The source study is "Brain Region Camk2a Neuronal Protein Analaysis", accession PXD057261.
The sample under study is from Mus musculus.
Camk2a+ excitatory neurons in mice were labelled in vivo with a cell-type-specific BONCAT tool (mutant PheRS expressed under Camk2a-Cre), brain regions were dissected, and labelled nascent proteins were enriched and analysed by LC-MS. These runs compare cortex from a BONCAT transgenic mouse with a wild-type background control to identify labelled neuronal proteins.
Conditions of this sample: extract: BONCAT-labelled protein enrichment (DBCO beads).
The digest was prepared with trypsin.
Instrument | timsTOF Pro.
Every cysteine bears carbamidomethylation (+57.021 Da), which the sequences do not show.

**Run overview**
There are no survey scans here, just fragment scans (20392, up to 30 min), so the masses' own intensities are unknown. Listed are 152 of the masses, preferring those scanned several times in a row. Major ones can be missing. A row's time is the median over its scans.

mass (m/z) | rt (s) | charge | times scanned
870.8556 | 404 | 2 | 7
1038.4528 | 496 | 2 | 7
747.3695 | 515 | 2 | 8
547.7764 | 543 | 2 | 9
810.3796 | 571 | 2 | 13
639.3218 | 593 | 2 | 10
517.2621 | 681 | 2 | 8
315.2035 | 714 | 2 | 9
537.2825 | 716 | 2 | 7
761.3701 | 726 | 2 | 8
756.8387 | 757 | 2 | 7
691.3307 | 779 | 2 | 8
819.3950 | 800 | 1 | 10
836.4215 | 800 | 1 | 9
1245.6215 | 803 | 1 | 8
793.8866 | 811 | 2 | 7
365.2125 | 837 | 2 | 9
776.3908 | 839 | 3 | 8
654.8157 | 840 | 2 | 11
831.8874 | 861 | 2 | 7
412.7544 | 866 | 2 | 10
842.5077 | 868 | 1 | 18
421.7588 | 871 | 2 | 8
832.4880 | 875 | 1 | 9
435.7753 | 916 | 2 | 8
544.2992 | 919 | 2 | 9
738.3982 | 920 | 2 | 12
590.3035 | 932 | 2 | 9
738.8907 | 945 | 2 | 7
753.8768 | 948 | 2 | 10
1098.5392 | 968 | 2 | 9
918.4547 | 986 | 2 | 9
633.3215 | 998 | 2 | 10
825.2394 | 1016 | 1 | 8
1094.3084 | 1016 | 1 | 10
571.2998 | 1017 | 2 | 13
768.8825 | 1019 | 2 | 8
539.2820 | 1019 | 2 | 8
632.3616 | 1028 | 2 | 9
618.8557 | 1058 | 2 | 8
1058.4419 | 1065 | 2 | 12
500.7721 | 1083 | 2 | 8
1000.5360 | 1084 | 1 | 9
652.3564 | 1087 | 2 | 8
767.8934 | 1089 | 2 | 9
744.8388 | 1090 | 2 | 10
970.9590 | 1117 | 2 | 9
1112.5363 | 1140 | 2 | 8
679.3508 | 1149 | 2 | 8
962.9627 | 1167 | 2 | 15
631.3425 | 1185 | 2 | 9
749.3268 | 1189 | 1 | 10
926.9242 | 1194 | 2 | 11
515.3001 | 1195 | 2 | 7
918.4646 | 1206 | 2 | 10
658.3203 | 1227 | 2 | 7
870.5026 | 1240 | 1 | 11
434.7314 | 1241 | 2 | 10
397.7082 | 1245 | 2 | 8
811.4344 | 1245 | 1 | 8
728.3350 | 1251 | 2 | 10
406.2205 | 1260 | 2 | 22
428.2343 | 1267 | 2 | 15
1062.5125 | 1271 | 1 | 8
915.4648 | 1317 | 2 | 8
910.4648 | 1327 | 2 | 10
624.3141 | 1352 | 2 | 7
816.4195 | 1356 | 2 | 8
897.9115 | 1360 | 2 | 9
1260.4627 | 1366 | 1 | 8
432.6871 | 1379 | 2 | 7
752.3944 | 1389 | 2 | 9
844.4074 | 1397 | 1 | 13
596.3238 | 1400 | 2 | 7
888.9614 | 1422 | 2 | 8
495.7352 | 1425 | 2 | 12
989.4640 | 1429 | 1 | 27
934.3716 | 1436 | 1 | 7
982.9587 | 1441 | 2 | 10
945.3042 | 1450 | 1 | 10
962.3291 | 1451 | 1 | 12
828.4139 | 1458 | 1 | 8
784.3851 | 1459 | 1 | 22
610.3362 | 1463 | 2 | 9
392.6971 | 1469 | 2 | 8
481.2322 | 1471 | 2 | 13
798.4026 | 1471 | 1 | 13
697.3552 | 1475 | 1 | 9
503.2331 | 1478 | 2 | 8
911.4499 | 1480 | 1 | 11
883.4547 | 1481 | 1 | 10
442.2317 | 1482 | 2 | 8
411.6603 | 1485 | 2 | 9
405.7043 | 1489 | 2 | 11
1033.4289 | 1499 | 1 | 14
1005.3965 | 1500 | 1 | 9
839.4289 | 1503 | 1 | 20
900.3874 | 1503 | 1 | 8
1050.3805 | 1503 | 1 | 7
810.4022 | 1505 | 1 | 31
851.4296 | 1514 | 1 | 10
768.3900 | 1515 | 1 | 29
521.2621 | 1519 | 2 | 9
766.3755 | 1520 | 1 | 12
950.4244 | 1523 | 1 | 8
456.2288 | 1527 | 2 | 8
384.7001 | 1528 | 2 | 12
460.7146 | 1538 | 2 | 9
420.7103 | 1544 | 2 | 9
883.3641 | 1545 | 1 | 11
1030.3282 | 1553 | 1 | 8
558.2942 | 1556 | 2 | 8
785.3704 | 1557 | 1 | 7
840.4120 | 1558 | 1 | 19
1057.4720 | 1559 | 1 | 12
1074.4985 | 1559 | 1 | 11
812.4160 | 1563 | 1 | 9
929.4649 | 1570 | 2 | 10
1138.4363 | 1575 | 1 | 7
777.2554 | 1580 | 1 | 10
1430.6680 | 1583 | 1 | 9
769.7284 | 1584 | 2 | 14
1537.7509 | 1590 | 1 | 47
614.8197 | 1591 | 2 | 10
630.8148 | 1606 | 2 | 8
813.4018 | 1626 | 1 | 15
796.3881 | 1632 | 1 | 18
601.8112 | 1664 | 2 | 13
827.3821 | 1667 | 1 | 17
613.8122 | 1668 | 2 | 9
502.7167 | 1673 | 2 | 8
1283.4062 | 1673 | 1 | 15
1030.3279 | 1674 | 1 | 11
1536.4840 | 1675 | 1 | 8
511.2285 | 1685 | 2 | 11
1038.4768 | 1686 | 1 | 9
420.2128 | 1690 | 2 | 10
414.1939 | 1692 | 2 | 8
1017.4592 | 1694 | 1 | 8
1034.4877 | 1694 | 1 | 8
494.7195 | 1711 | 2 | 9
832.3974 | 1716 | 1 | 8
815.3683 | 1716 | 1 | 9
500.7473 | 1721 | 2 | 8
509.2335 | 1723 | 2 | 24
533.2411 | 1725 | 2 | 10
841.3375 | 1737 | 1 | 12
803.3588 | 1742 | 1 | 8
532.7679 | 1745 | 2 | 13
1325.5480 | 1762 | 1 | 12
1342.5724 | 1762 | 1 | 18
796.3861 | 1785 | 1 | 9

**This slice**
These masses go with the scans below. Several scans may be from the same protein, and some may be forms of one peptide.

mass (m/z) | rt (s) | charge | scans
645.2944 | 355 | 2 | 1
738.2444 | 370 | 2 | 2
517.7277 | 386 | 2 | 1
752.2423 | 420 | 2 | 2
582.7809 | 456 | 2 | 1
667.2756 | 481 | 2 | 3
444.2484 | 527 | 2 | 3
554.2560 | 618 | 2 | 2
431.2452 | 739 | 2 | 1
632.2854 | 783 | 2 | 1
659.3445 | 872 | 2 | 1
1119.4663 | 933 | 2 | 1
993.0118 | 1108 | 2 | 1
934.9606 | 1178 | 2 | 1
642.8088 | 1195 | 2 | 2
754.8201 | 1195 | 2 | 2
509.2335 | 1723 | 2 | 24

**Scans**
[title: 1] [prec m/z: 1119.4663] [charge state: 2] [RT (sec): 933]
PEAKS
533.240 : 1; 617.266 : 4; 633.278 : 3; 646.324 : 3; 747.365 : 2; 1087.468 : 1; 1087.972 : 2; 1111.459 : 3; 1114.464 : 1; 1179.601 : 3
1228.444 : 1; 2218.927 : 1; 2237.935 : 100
Putative IDs:
#1 GM(ox)SQLITM(ox)ACGSCSNENAFK [low]
Source protein: 4-aminobutyrate aminotransferase, mitochondrial (Abat, P61922), if the peptide is right
Fragment ions:
533.240	b5
646.324	b6
747.365	b7
1087.468	prec-CH4SO++
1087.972	prec-CH4SO++ isotope
2237.935	prec

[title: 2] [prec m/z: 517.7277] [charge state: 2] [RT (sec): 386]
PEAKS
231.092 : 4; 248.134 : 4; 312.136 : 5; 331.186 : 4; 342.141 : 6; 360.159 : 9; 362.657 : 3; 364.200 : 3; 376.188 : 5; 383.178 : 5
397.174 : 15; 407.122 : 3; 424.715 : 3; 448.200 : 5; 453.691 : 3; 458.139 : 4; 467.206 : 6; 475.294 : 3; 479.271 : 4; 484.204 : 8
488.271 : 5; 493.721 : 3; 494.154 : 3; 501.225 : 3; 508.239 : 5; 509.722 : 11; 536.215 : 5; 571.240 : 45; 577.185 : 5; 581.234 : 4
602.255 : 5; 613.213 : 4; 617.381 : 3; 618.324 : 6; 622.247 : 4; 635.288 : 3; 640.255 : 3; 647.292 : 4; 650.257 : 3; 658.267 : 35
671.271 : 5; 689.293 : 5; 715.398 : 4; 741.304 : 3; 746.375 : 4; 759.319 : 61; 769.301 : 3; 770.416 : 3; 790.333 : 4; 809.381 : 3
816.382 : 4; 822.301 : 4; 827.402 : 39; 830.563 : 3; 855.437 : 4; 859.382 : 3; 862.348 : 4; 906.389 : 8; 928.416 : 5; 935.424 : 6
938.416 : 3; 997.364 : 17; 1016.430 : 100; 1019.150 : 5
Putative IDs: no reliable match

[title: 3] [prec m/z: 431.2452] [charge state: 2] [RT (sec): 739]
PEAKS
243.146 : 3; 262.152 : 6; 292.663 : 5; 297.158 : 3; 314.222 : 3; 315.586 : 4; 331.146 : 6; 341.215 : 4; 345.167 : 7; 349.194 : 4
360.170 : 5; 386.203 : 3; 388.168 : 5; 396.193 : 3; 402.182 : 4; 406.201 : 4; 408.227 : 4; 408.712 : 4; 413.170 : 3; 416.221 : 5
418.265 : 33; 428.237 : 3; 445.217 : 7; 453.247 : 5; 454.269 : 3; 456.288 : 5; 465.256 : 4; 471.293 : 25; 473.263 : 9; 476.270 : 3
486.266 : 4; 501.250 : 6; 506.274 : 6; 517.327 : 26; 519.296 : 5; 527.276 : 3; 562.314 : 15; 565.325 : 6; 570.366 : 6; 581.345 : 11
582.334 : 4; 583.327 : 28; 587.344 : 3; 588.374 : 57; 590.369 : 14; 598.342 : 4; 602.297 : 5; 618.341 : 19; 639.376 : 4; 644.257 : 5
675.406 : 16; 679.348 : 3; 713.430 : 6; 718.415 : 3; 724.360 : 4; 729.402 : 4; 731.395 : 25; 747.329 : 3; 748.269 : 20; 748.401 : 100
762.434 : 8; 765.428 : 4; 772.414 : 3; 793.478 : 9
Putative IDs:
#1 ICAVGITK [moderate]
Source protein: Exportin-2 (Cse1l, Q9ERK4), if the peptide is right
Fragment ions:
341.215	int. AVGI
418.265	y4
501.250	b5
517.327	y5
570.366	y6-H2O
588.374	y6
748.401	y7

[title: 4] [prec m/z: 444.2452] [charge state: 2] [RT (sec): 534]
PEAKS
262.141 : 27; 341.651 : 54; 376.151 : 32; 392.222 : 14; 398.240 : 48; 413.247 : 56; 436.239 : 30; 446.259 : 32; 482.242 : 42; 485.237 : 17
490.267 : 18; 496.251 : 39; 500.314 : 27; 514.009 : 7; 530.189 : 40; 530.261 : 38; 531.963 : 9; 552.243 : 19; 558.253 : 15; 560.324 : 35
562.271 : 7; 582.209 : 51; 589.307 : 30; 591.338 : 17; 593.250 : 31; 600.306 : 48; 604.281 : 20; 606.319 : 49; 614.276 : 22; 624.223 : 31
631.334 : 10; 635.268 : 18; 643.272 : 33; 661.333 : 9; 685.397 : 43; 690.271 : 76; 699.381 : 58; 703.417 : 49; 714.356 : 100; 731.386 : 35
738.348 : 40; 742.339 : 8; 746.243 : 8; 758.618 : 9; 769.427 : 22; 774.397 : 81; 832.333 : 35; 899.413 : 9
Putative IDs: unassigned

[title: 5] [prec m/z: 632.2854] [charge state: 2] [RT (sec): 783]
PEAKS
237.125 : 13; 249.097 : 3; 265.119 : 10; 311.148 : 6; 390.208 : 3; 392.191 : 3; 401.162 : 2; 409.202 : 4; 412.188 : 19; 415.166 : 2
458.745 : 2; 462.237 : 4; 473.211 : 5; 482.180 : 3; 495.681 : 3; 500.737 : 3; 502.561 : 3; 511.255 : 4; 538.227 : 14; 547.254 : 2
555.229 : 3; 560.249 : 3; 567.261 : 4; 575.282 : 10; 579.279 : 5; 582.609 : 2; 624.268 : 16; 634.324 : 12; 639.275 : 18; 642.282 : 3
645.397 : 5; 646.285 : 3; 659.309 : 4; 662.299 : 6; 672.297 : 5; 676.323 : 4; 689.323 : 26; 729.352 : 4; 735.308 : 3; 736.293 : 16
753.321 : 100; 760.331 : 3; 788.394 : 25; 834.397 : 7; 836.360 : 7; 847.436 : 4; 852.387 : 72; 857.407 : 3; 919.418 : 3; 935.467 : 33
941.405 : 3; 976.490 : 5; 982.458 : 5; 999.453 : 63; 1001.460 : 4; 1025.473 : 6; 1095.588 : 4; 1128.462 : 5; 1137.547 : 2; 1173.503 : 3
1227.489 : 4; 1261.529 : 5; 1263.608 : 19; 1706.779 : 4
Putative IDs:
#1 TYFVNTEM(ox)SR [very high]
Source protein: Adenylate cyclase type 2 (Adcy2, Q80TL1)
Fragment ions:
237.125	a2
265.119	b2
412.188	b3
462.237	int. FVNT
511.255	b4
538.227	y4
575.282	y5-CH4SO
639.275	y5
689.323	y6-CH4SO
735.308	y6-H2O
736.293	y6-NH3
753.321	y6
788.394	y7-CH4SO
852.387	y7
999.453	y8

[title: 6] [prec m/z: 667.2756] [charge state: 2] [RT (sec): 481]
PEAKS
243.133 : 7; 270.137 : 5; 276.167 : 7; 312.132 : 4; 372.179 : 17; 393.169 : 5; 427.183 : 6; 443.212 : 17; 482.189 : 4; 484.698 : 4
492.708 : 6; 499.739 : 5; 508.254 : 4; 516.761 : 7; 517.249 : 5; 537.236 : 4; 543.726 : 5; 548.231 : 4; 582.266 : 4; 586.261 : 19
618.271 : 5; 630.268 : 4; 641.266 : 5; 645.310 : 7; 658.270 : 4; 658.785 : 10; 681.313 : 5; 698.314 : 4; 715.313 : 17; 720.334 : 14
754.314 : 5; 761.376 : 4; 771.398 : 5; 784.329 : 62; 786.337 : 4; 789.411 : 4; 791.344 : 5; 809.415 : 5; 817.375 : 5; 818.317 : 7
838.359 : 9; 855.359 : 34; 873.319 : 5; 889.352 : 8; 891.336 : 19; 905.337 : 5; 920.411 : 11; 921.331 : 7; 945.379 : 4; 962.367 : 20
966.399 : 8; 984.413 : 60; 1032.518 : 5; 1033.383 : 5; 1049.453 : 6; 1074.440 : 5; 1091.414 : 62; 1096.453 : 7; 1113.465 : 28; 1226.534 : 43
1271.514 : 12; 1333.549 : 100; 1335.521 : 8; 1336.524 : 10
Putative IDs:
#1 IEEACEM(diox)YTR [low]
Source protein: Beta-soluble NSF attachment protein (Napb, P28663), if the peptide is right
Fragment ions:
243.133	b2
276.167	y2
372.179	b3
443.212	b4
658.270	prec-H2O++
873.319	y6-H2O
891.336	y6
962.367	y7
1091.414	y8
1333.549	prec

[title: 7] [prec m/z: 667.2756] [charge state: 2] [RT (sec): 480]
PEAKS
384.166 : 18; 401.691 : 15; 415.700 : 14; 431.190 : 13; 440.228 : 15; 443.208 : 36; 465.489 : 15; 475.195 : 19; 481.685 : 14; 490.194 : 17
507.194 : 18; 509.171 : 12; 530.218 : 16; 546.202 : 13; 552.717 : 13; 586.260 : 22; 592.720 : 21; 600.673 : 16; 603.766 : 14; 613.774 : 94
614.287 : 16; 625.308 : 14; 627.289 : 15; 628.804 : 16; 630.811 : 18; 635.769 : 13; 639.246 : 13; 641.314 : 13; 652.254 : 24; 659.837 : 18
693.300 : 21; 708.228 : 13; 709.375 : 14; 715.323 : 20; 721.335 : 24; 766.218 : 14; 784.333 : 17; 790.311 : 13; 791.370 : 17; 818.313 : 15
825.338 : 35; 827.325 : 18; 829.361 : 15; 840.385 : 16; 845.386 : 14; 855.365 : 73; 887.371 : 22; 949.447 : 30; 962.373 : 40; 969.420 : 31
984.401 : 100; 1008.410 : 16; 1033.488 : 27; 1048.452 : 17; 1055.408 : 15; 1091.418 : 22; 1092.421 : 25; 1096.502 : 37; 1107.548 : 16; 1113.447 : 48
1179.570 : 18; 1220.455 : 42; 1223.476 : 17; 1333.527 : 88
Putative IDs:
#1 IEEACEM(diox)YTR [very low]
Source protein: Beta-soluble NSF attachment protein (Napb, P28663), if the peptide is right
Fragment ions:
443.208	b4
481.685	y7++
546.202	y8++
962.373	y7
1091.418	y8
1092.421	y8 isotope
1220.455	y9
1333.527	prec

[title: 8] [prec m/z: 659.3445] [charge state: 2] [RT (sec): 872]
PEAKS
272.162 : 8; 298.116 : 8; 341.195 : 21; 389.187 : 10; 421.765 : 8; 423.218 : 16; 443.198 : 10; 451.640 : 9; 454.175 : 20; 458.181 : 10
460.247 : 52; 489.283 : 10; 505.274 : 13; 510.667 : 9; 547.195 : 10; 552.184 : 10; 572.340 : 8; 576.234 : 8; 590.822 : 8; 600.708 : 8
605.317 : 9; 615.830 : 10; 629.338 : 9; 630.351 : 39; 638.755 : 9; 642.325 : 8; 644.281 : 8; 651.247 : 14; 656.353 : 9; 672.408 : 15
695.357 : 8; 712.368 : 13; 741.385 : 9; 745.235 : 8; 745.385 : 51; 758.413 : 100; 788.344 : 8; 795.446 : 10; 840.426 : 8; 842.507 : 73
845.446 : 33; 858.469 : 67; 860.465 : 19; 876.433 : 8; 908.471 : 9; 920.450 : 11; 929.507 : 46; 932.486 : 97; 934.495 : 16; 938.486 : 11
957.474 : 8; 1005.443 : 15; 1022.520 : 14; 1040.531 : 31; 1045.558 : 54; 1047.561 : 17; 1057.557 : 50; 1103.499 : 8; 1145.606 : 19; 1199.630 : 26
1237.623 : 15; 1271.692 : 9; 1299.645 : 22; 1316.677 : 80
Putative IDs:
#1 M(ox)IQAIDGINAQK [very high]
Source protein: Adenylate cyclase type 2 (Adcy2, Q80TL1)
Fragment ions:
389.187	b3
443.198	b4-NH3
460.247	y4
630.351	y6
745.385	y7
840.426	b8-H2O
858.469	y8
929.507	y9
1040.531	y10-NH3
1057.557	y10

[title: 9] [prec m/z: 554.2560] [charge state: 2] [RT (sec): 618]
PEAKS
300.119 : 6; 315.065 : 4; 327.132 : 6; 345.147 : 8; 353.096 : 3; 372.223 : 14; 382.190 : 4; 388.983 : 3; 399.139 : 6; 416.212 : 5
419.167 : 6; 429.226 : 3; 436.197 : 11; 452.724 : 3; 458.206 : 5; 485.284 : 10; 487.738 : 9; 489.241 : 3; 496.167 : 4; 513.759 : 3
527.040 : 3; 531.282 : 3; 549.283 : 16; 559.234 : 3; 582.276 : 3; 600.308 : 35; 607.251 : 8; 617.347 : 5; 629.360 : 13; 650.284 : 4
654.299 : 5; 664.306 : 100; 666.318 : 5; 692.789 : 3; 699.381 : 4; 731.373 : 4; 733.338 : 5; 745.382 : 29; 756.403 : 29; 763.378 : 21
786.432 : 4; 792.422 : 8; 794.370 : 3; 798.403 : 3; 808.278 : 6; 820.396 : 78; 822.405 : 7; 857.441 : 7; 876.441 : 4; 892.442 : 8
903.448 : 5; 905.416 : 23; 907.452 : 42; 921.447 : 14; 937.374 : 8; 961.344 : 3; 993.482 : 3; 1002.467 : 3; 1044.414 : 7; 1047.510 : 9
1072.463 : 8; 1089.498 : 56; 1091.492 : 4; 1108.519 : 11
Putative IDs:
#1 DATGVDINM(ox)R [very high]
Source protein: Adenylate cyclase type 2 (Adcy2, Q80TL1)
Fragment ions:
327.132	b4-H2O
345.147	b4
382.190	y6++
419.167	y3-NH3
436.197	y3
485.284	y4-CH4SO
487.738	y9-H2O++
549.283	y4
559.234	b6
600.308	y5-CH4SO
654.299	b7-H2O
664.306	y5
699.381	y6-CH4SO
756.403	y7-CH4SO
763.378	y6
820.396	y7
857.441	y8-CH4SO
903.448	y8-H2O
921.447	y8

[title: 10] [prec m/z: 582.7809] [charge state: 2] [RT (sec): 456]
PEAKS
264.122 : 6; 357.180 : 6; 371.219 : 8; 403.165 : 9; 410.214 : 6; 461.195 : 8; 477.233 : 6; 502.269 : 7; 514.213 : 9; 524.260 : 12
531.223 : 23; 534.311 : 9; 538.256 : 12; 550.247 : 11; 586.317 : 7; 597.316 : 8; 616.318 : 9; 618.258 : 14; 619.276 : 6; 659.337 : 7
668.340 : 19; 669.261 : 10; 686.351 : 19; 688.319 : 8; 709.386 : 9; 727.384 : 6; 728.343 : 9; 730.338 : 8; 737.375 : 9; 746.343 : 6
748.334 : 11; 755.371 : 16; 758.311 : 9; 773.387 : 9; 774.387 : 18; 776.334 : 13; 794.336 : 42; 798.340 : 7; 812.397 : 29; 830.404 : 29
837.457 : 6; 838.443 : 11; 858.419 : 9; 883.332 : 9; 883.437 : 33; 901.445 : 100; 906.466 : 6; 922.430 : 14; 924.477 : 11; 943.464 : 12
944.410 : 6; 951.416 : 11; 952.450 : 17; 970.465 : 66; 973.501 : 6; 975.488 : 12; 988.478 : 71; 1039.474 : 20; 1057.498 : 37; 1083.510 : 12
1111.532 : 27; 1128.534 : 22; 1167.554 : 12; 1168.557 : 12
Putative IDs:
#1 ELKPM(ox)ASGASSA [very high]
Source protein: Choline transporter-like protein (Slc44a1, A2AMH5)
Fragment ions:
264.122	y3
403.165	int. PM(ox)AS
461.195	y6-H2O
531.223	int. PM(ox)ASGA
538.256	b11++
550.247	y7
668.340	b6-H2O
686.351	b6
709.386	b7-CH4SO
730.338	y9-CH4SO
755.371	b7-H2O
773.387	b7
794.336	y9
812.397	b8-H2O
830.404	b8
883.437	b9-H2O
901.445	b9
922.430	y10
924.477	b10-CH4SO
970.465	b10-H2O
988.478	b10
1057.498	b11-H2O

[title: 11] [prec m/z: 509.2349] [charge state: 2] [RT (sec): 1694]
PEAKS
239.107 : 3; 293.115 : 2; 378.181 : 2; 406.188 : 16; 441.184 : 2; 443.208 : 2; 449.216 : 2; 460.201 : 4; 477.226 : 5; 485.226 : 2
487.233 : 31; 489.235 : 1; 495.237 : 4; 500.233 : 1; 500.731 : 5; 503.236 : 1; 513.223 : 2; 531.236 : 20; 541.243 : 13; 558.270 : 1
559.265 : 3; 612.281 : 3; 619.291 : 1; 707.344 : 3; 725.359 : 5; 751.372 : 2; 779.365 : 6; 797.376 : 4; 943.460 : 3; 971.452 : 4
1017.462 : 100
Putative IDs: no confident match

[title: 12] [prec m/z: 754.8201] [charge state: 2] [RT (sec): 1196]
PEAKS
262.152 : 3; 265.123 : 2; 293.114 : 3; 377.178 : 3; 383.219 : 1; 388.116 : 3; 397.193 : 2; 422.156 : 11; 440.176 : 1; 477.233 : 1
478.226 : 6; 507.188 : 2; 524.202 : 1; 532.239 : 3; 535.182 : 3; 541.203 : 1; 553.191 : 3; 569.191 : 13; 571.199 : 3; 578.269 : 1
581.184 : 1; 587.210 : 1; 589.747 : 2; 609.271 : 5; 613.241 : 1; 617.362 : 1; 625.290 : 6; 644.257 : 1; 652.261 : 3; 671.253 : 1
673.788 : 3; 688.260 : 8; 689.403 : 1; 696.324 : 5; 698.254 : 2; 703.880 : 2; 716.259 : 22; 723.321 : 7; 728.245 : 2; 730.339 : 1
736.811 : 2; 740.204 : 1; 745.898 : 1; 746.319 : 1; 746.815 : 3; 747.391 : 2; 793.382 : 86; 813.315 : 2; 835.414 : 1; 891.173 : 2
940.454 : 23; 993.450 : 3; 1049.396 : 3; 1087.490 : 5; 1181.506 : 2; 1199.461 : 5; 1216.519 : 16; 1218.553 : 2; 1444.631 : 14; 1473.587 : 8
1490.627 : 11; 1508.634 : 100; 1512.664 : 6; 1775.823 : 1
Putative IDs:
#1 YEEM(ox)FPAFTDSR [very high]
Source protein: Beta-soluble NSF attachment protein (Napb, P28663)
Fragment ions:
262.152	y2
265.123	a2
293.114	b2
377.178	y3
397.193	y7++
422.156	b3
478.226	y4
532.239	int. PAFTD
569.191	b4
625.290	y5
652.261	b5-CH4SO
688.260	a5
696.324	y6
698.254	b5-H2O
716.259	b5
746.319	prec-NH3++
793.382	y7
813.315	b6
940.454	y8
1087.490	y9
1216.519	y10
1508.634	prec

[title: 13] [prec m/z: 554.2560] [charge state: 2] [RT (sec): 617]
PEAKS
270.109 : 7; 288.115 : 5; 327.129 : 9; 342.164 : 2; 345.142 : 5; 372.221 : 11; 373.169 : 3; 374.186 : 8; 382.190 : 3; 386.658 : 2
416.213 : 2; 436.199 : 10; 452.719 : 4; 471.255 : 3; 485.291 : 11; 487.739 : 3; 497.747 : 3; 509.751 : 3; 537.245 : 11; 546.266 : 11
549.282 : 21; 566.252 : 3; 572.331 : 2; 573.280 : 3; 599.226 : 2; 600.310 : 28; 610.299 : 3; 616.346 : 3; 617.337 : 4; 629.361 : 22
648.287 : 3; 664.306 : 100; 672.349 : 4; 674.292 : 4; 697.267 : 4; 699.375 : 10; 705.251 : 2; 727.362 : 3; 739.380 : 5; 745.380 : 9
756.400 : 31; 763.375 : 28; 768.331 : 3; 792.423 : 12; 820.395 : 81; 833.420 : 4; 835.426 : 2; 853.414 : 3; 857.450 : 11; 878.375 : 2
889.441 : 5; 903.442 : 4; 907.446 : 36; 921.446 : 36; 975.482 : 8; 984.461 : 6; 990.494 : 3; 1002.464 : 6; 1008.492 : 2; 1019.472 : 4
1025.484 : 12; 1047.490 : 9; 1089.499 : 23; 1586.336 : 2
The same precursor as scan 9 and at about the same time. Shared peaks include scan 9's b4, y3, y4, y5, y6, y6++, y7 and y8.
Putative IDs:
#1 DATGVDINM(ox)R [very high]
Source protein: Adenylate cyclase type 2 (Adcy2, Q80TL1)
Fragment ions:
270.109	b3-H2O
288.115	b3
327.129	b4-H2O
345.142	b4
373.169	int. TGVD
382.190	y6++
436.199	y3
452.719	y8-NH3++
487.739	y9-H2O++
549.282	y4
600.310	y5-CH4SO
664.306	y5
699.375	y6-CH4SO
756.400	y7-CH4SO
763.375	y6
820.395	y7
857.450	y8-CH4SO
903.442	y8-H2O
921.446	y8

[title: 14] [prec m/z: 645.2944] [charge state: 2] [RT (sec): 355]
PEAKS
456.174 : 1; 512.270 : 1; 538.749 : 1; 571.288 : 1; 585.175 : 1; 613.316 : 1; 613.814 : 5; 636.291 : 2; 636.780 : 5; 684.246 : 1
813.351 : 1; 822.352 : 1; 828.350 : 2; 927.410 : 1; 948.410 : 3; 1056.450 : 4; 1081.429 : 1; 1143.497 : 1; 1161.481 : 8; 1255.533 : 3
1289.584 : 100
Putative IDs:
#1 KPENDEDVESK [very high]
Source protein: Zinc transporter ZIP6 (Slc39a6, Q8C145)
Fragment ions:
636.291	prec-H2O++
636.780	prec-NH3++
828.350	b7
927.410	b8
1056.450	b9
1143.497	b10
1161.481	y10
1289.584	prec

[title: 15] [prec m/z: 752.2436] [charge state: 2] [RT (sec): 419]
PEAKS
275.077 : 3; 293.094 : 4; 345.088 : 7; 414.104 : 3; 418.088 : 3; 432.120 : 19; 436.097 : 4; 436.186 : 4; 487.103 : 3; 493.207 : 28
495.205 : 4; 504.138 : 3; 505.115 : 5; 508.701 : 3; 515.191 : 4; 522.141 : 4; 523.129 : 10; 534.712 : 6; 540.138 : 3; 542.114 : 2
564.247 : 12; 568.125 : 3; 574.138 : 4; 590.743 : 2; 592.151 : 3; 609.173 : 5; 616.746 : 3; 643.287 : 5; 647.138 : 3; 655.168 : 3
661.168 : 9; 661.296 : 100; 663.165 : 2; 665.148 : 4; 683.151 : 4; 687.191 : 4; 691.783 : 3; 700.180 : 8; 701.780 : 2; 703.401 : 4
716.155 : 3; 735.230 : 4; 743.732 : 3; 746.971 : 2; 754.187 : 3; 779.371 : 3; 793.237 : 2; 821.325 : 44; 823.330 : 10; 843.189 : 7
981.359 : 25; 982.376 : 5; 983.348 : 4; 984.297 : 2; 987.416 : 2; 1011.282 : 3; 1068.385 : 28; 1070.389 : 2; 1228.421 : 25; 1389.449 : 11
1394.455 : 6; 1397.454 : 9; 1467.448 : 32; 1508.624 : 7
Putative IDs:
#1 (fo)-SCCSCCPAGCEK [high]
Source protein: Metallothionein-3 (Mt3, P28184)
Fragment ions:
418.088	b3-H2O
436.097	b3
436.186	y3
493.207	y4
505.115	b4-H2O
515.191	int. PAGCE
523.129	b4
564.247	y5
643.287	y6-H2O
655.168	a5
661.296	y6
665.148	b5-H2O
683.151	b5
743.732	prec-NH3++
821.325	y7
843.189	b6
981.359	y8
1011.282	b8
1068.385	y9
1228.421	y10

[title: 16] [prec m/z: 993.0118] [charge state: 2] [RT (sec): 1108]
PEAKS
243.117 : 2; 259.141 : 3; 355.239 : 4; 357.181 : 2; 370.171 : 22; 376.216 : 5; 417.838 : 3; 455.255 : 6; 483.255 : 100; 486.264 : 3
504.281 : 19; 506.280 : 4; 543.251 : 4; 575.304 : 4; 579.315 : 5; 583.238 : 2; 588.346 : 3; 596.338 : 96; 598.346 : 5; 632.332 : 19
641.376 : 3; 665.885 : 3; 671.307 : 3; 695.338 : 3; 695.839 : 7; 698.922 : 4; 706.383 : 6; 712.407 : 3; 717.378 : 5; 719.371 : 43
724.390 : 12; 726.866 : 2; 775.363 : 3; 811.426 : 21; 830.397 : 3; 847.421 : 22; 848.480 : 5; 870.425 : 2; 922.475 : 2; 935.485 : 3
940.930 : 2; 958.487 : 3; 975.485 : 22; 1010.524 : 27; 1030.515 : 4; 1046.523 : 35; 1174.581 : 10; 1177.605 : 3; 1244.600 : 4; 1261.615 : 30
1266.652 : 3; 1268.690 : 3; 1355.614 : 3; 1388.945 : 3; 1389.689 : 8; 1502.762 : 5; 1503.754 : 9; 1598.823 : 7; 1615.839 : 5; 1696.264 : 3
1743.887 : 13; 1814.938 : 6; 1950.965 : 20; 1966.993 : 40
Putative IDs:
#1 (fo)-AAAQLLQSQAQQSGAQQTK [high]
Source protein: Septin-11 (Septin11, Q8C1B7)
Fragment ions:
370.171	b4
376.216	y3
483.255	b5
486.264	y4-H2O
504.281	y4
575.304	y5
579.315	b6-NH3
596.338	b6
632.332	y6
695.338	y13++
706.383	b7-H2O
719.371	y7
724.390	b7
811.426	b8
830.397	y8-NH3
847.421	y8
922.475	b9-NH3
975.485	y9
1010.524	b10
1046.523	y10
1174.581	y11
1244.600	y12-NH3
1261.615	y12
1266.652	b12
1389.689	y13
1502.762	y14
1598.823	y15-NH3
1615.839	y15
1743.887	y16
1814.938	y17

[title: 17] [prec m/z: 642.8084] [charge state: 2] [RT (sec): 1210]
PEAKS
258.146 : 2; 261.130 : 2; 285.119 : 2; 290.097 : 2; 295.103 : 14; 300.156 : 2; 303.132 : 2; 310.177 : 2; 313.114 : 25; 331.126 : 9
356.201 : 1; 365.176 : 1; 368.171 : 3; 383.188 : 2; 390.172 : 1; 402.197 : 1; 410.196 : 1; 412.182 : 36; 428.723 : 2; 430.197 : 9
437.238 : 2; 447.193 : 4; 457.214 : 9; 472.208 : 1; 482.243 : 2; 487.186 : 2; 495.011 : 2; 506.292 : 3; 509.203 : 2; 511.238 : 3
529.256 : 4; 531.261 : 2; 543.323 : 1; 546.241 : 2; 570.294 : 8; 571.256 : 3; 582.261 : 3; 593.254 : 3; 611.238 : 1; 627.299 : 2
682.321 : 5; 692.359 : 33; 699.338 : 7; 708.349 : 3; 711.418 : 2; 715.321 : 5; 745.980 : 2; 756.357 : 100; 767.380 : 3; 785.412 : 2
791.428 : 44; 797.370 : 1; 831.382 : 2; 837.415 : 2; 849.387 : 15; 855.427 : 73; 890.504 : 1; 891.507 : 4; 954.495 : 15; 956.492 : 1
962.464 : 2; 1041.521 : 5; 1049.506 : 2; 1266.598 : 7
Putative IDs:
#1 (fo)-GTGSVVGELM(ox)YK [high]
Source protein: Electrogenic aspartate/glutamate antiporter SLC25A12, mitochondrial (Slc25a12, Q8BH59)
Fragment ions:
300.156	int. GEL
303.132	a4
310.177	y2
313.114	b4-H2O
331.126	b4
390.172	int. ELM(ox)
402.197	a5
412.182	b5-H2O
430.197	b5
447.193	int. GELM(ox)
457.214	y3
529.256	b6
570.294	y4
682.321	y5-NH3
692.359	y6-CH4SO
699.338	y5
715.321	b8
756.357	y6
791.428	y7-CH4SO
837.415	y7-H2O
855.427	y7
954.495	y8
1041.521	y9

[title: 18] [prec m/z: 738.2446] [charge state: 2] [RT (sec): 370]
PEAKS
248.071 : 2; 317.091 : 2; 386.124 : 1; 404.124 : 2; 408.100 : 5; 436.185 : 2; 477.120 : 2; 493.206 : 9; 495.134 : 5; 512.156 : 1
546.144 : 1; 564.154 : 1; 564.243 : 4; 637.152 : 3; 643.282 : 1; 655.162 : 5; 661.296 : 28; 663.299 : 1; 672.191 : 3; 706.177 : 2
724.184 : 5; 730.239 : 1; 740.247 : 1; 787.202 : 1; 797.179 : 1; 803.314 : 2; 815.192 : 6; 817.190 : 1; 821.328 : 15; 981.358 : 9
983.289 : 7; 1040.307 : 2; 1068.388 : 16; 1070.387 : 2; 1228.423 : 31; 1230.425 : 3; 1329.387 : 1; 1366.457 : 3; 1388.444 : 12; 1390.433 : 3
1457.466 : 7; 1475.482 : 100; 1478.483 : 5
Relative to scan 15, this peptide measures about 28.00 Da lighter. Recurring here: that scan's y3, y4, y5, y6, y7, y8, y9 and y10. Shifted by that mass: scan 15's b3 to 408.100, b4 to 495.134, b5 to 655.162, b6 to 815.192, b8 to 983.289.
Putative IDs:
#1 SCCSCCPAGCEK [very high]
Source protein: Metallothionein-3 (Mt3, P28184)
Fragment ions:
248.071	b2
408.100	b3
436.185	y3
477.120	b4-H2O
493.206	y4
495.134	b4
564.243	y5
637.152	b5-H2O
643.282	y6-H2O
655.162	b5
661.296	y6
787.202	a6
797.179	b6-H2O
803.314	y7-H2O
815.192	b6
821.328	y7
981.358	y8
983.289	b8
1040.307	b9
1068.388	y9
1228.423	y10
1329.387	b11
1388.444	y11
1475.482	prec

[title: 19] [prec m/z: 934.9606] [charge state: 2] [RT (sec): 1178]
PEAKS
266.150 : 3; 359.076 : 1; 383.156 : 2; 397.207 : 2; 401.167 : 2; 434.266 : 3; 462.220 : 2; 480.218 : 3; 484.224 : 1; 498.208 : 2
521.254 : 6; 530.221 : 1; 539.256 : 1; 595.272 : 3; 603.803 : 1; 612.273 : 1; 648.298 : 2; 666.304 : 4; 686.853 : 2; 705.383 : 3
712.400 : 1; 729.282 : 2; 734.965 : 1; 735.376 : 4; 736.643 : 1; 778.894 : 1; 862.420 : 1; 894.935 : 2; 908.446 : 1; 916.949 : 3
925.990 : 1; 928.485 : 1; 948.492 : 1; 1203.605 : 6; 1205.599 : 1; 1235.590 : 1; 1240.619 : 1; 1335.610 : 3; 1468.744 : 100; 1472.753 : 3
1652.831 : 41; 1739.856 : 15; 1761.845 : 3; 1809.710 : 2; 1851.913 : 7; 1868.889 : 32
Putative IDs:
#1 (ac)-SSPSPPAPVACAAISASEK [very high]
Source protein: Serine/threonine-protein phosphatase 2A 56 kDa regulatory subunit alpha isoform (Ppp2r5a, Q6PD03)
Fragment ions:
266.150	int. PPA
383.156	b4-H2O
401.167	b4
480.218	b5-H2O
521.254	y5
595.272	b6
648.298	b7-H2O
666.304	b7
705.383	y7
862.420	b9
1203.605	y12
1235.590	b13
1468.744	y15
1652.831	y17
1739.856	y18

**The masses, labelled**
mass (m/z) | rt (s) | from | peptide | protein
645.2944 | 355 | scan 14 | KPENDEDVESK | Slc39a6
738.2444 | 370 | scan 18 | SCCSCCPAGCEK | Mt3
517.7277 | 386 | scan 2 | not assigned | -
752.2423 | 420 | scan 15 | (fo)-SCCSCCPAGCEK | Mt3
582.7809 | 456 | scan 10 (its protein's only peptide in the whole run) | ELKPM(ox)ASGASSA | Slc44a1 (rests on one peptide)
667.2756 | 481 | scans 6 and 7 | IEEACEM(diox)YTR (only a guess) | Napb, if the peptide is right
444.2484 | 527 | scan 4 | not assigned | -
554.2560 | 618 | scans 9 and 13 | DATGVDINM(ox)R | Adcy2
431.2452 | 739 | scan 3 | ICAVGITK (uncertain) | Cse1l, if the peptide is right
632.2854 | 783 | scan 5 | TYFVNTEM(ox)SR | Adcy2
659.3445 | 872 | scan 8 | M(ox)IQAIDGINAQK | Adcy2
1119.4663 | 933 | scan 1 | GM(ox)SQLITM(ox)ACGSCSNENAFK (uncertain) | Abat, if the peptide is right
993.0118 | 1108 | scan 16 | (fo)-AAAQLLQSQAQQSGAQQTK | Septin11
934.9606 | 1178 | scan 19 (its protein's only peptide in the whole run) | (ac)-SSPSPPAPVACAAISASEK | Ppp2r5a (rests on one peptide)
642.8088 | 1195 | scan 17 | (fo)-GTGSVVGELM(ox)YK | Slc25a12
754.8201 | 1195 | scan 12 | YEEM(ox)FPAFTDSR | Napb
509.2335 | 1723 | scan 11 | not assigned | -

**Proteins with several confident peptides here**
- Scans 5, 8, 9 and 13: 3 peptides of Adenylate cyclase type 2 (Adcy2, Q80TL1). These scans cover residues 373-382, 556-567 and 1072-1081 of its 1090 residues.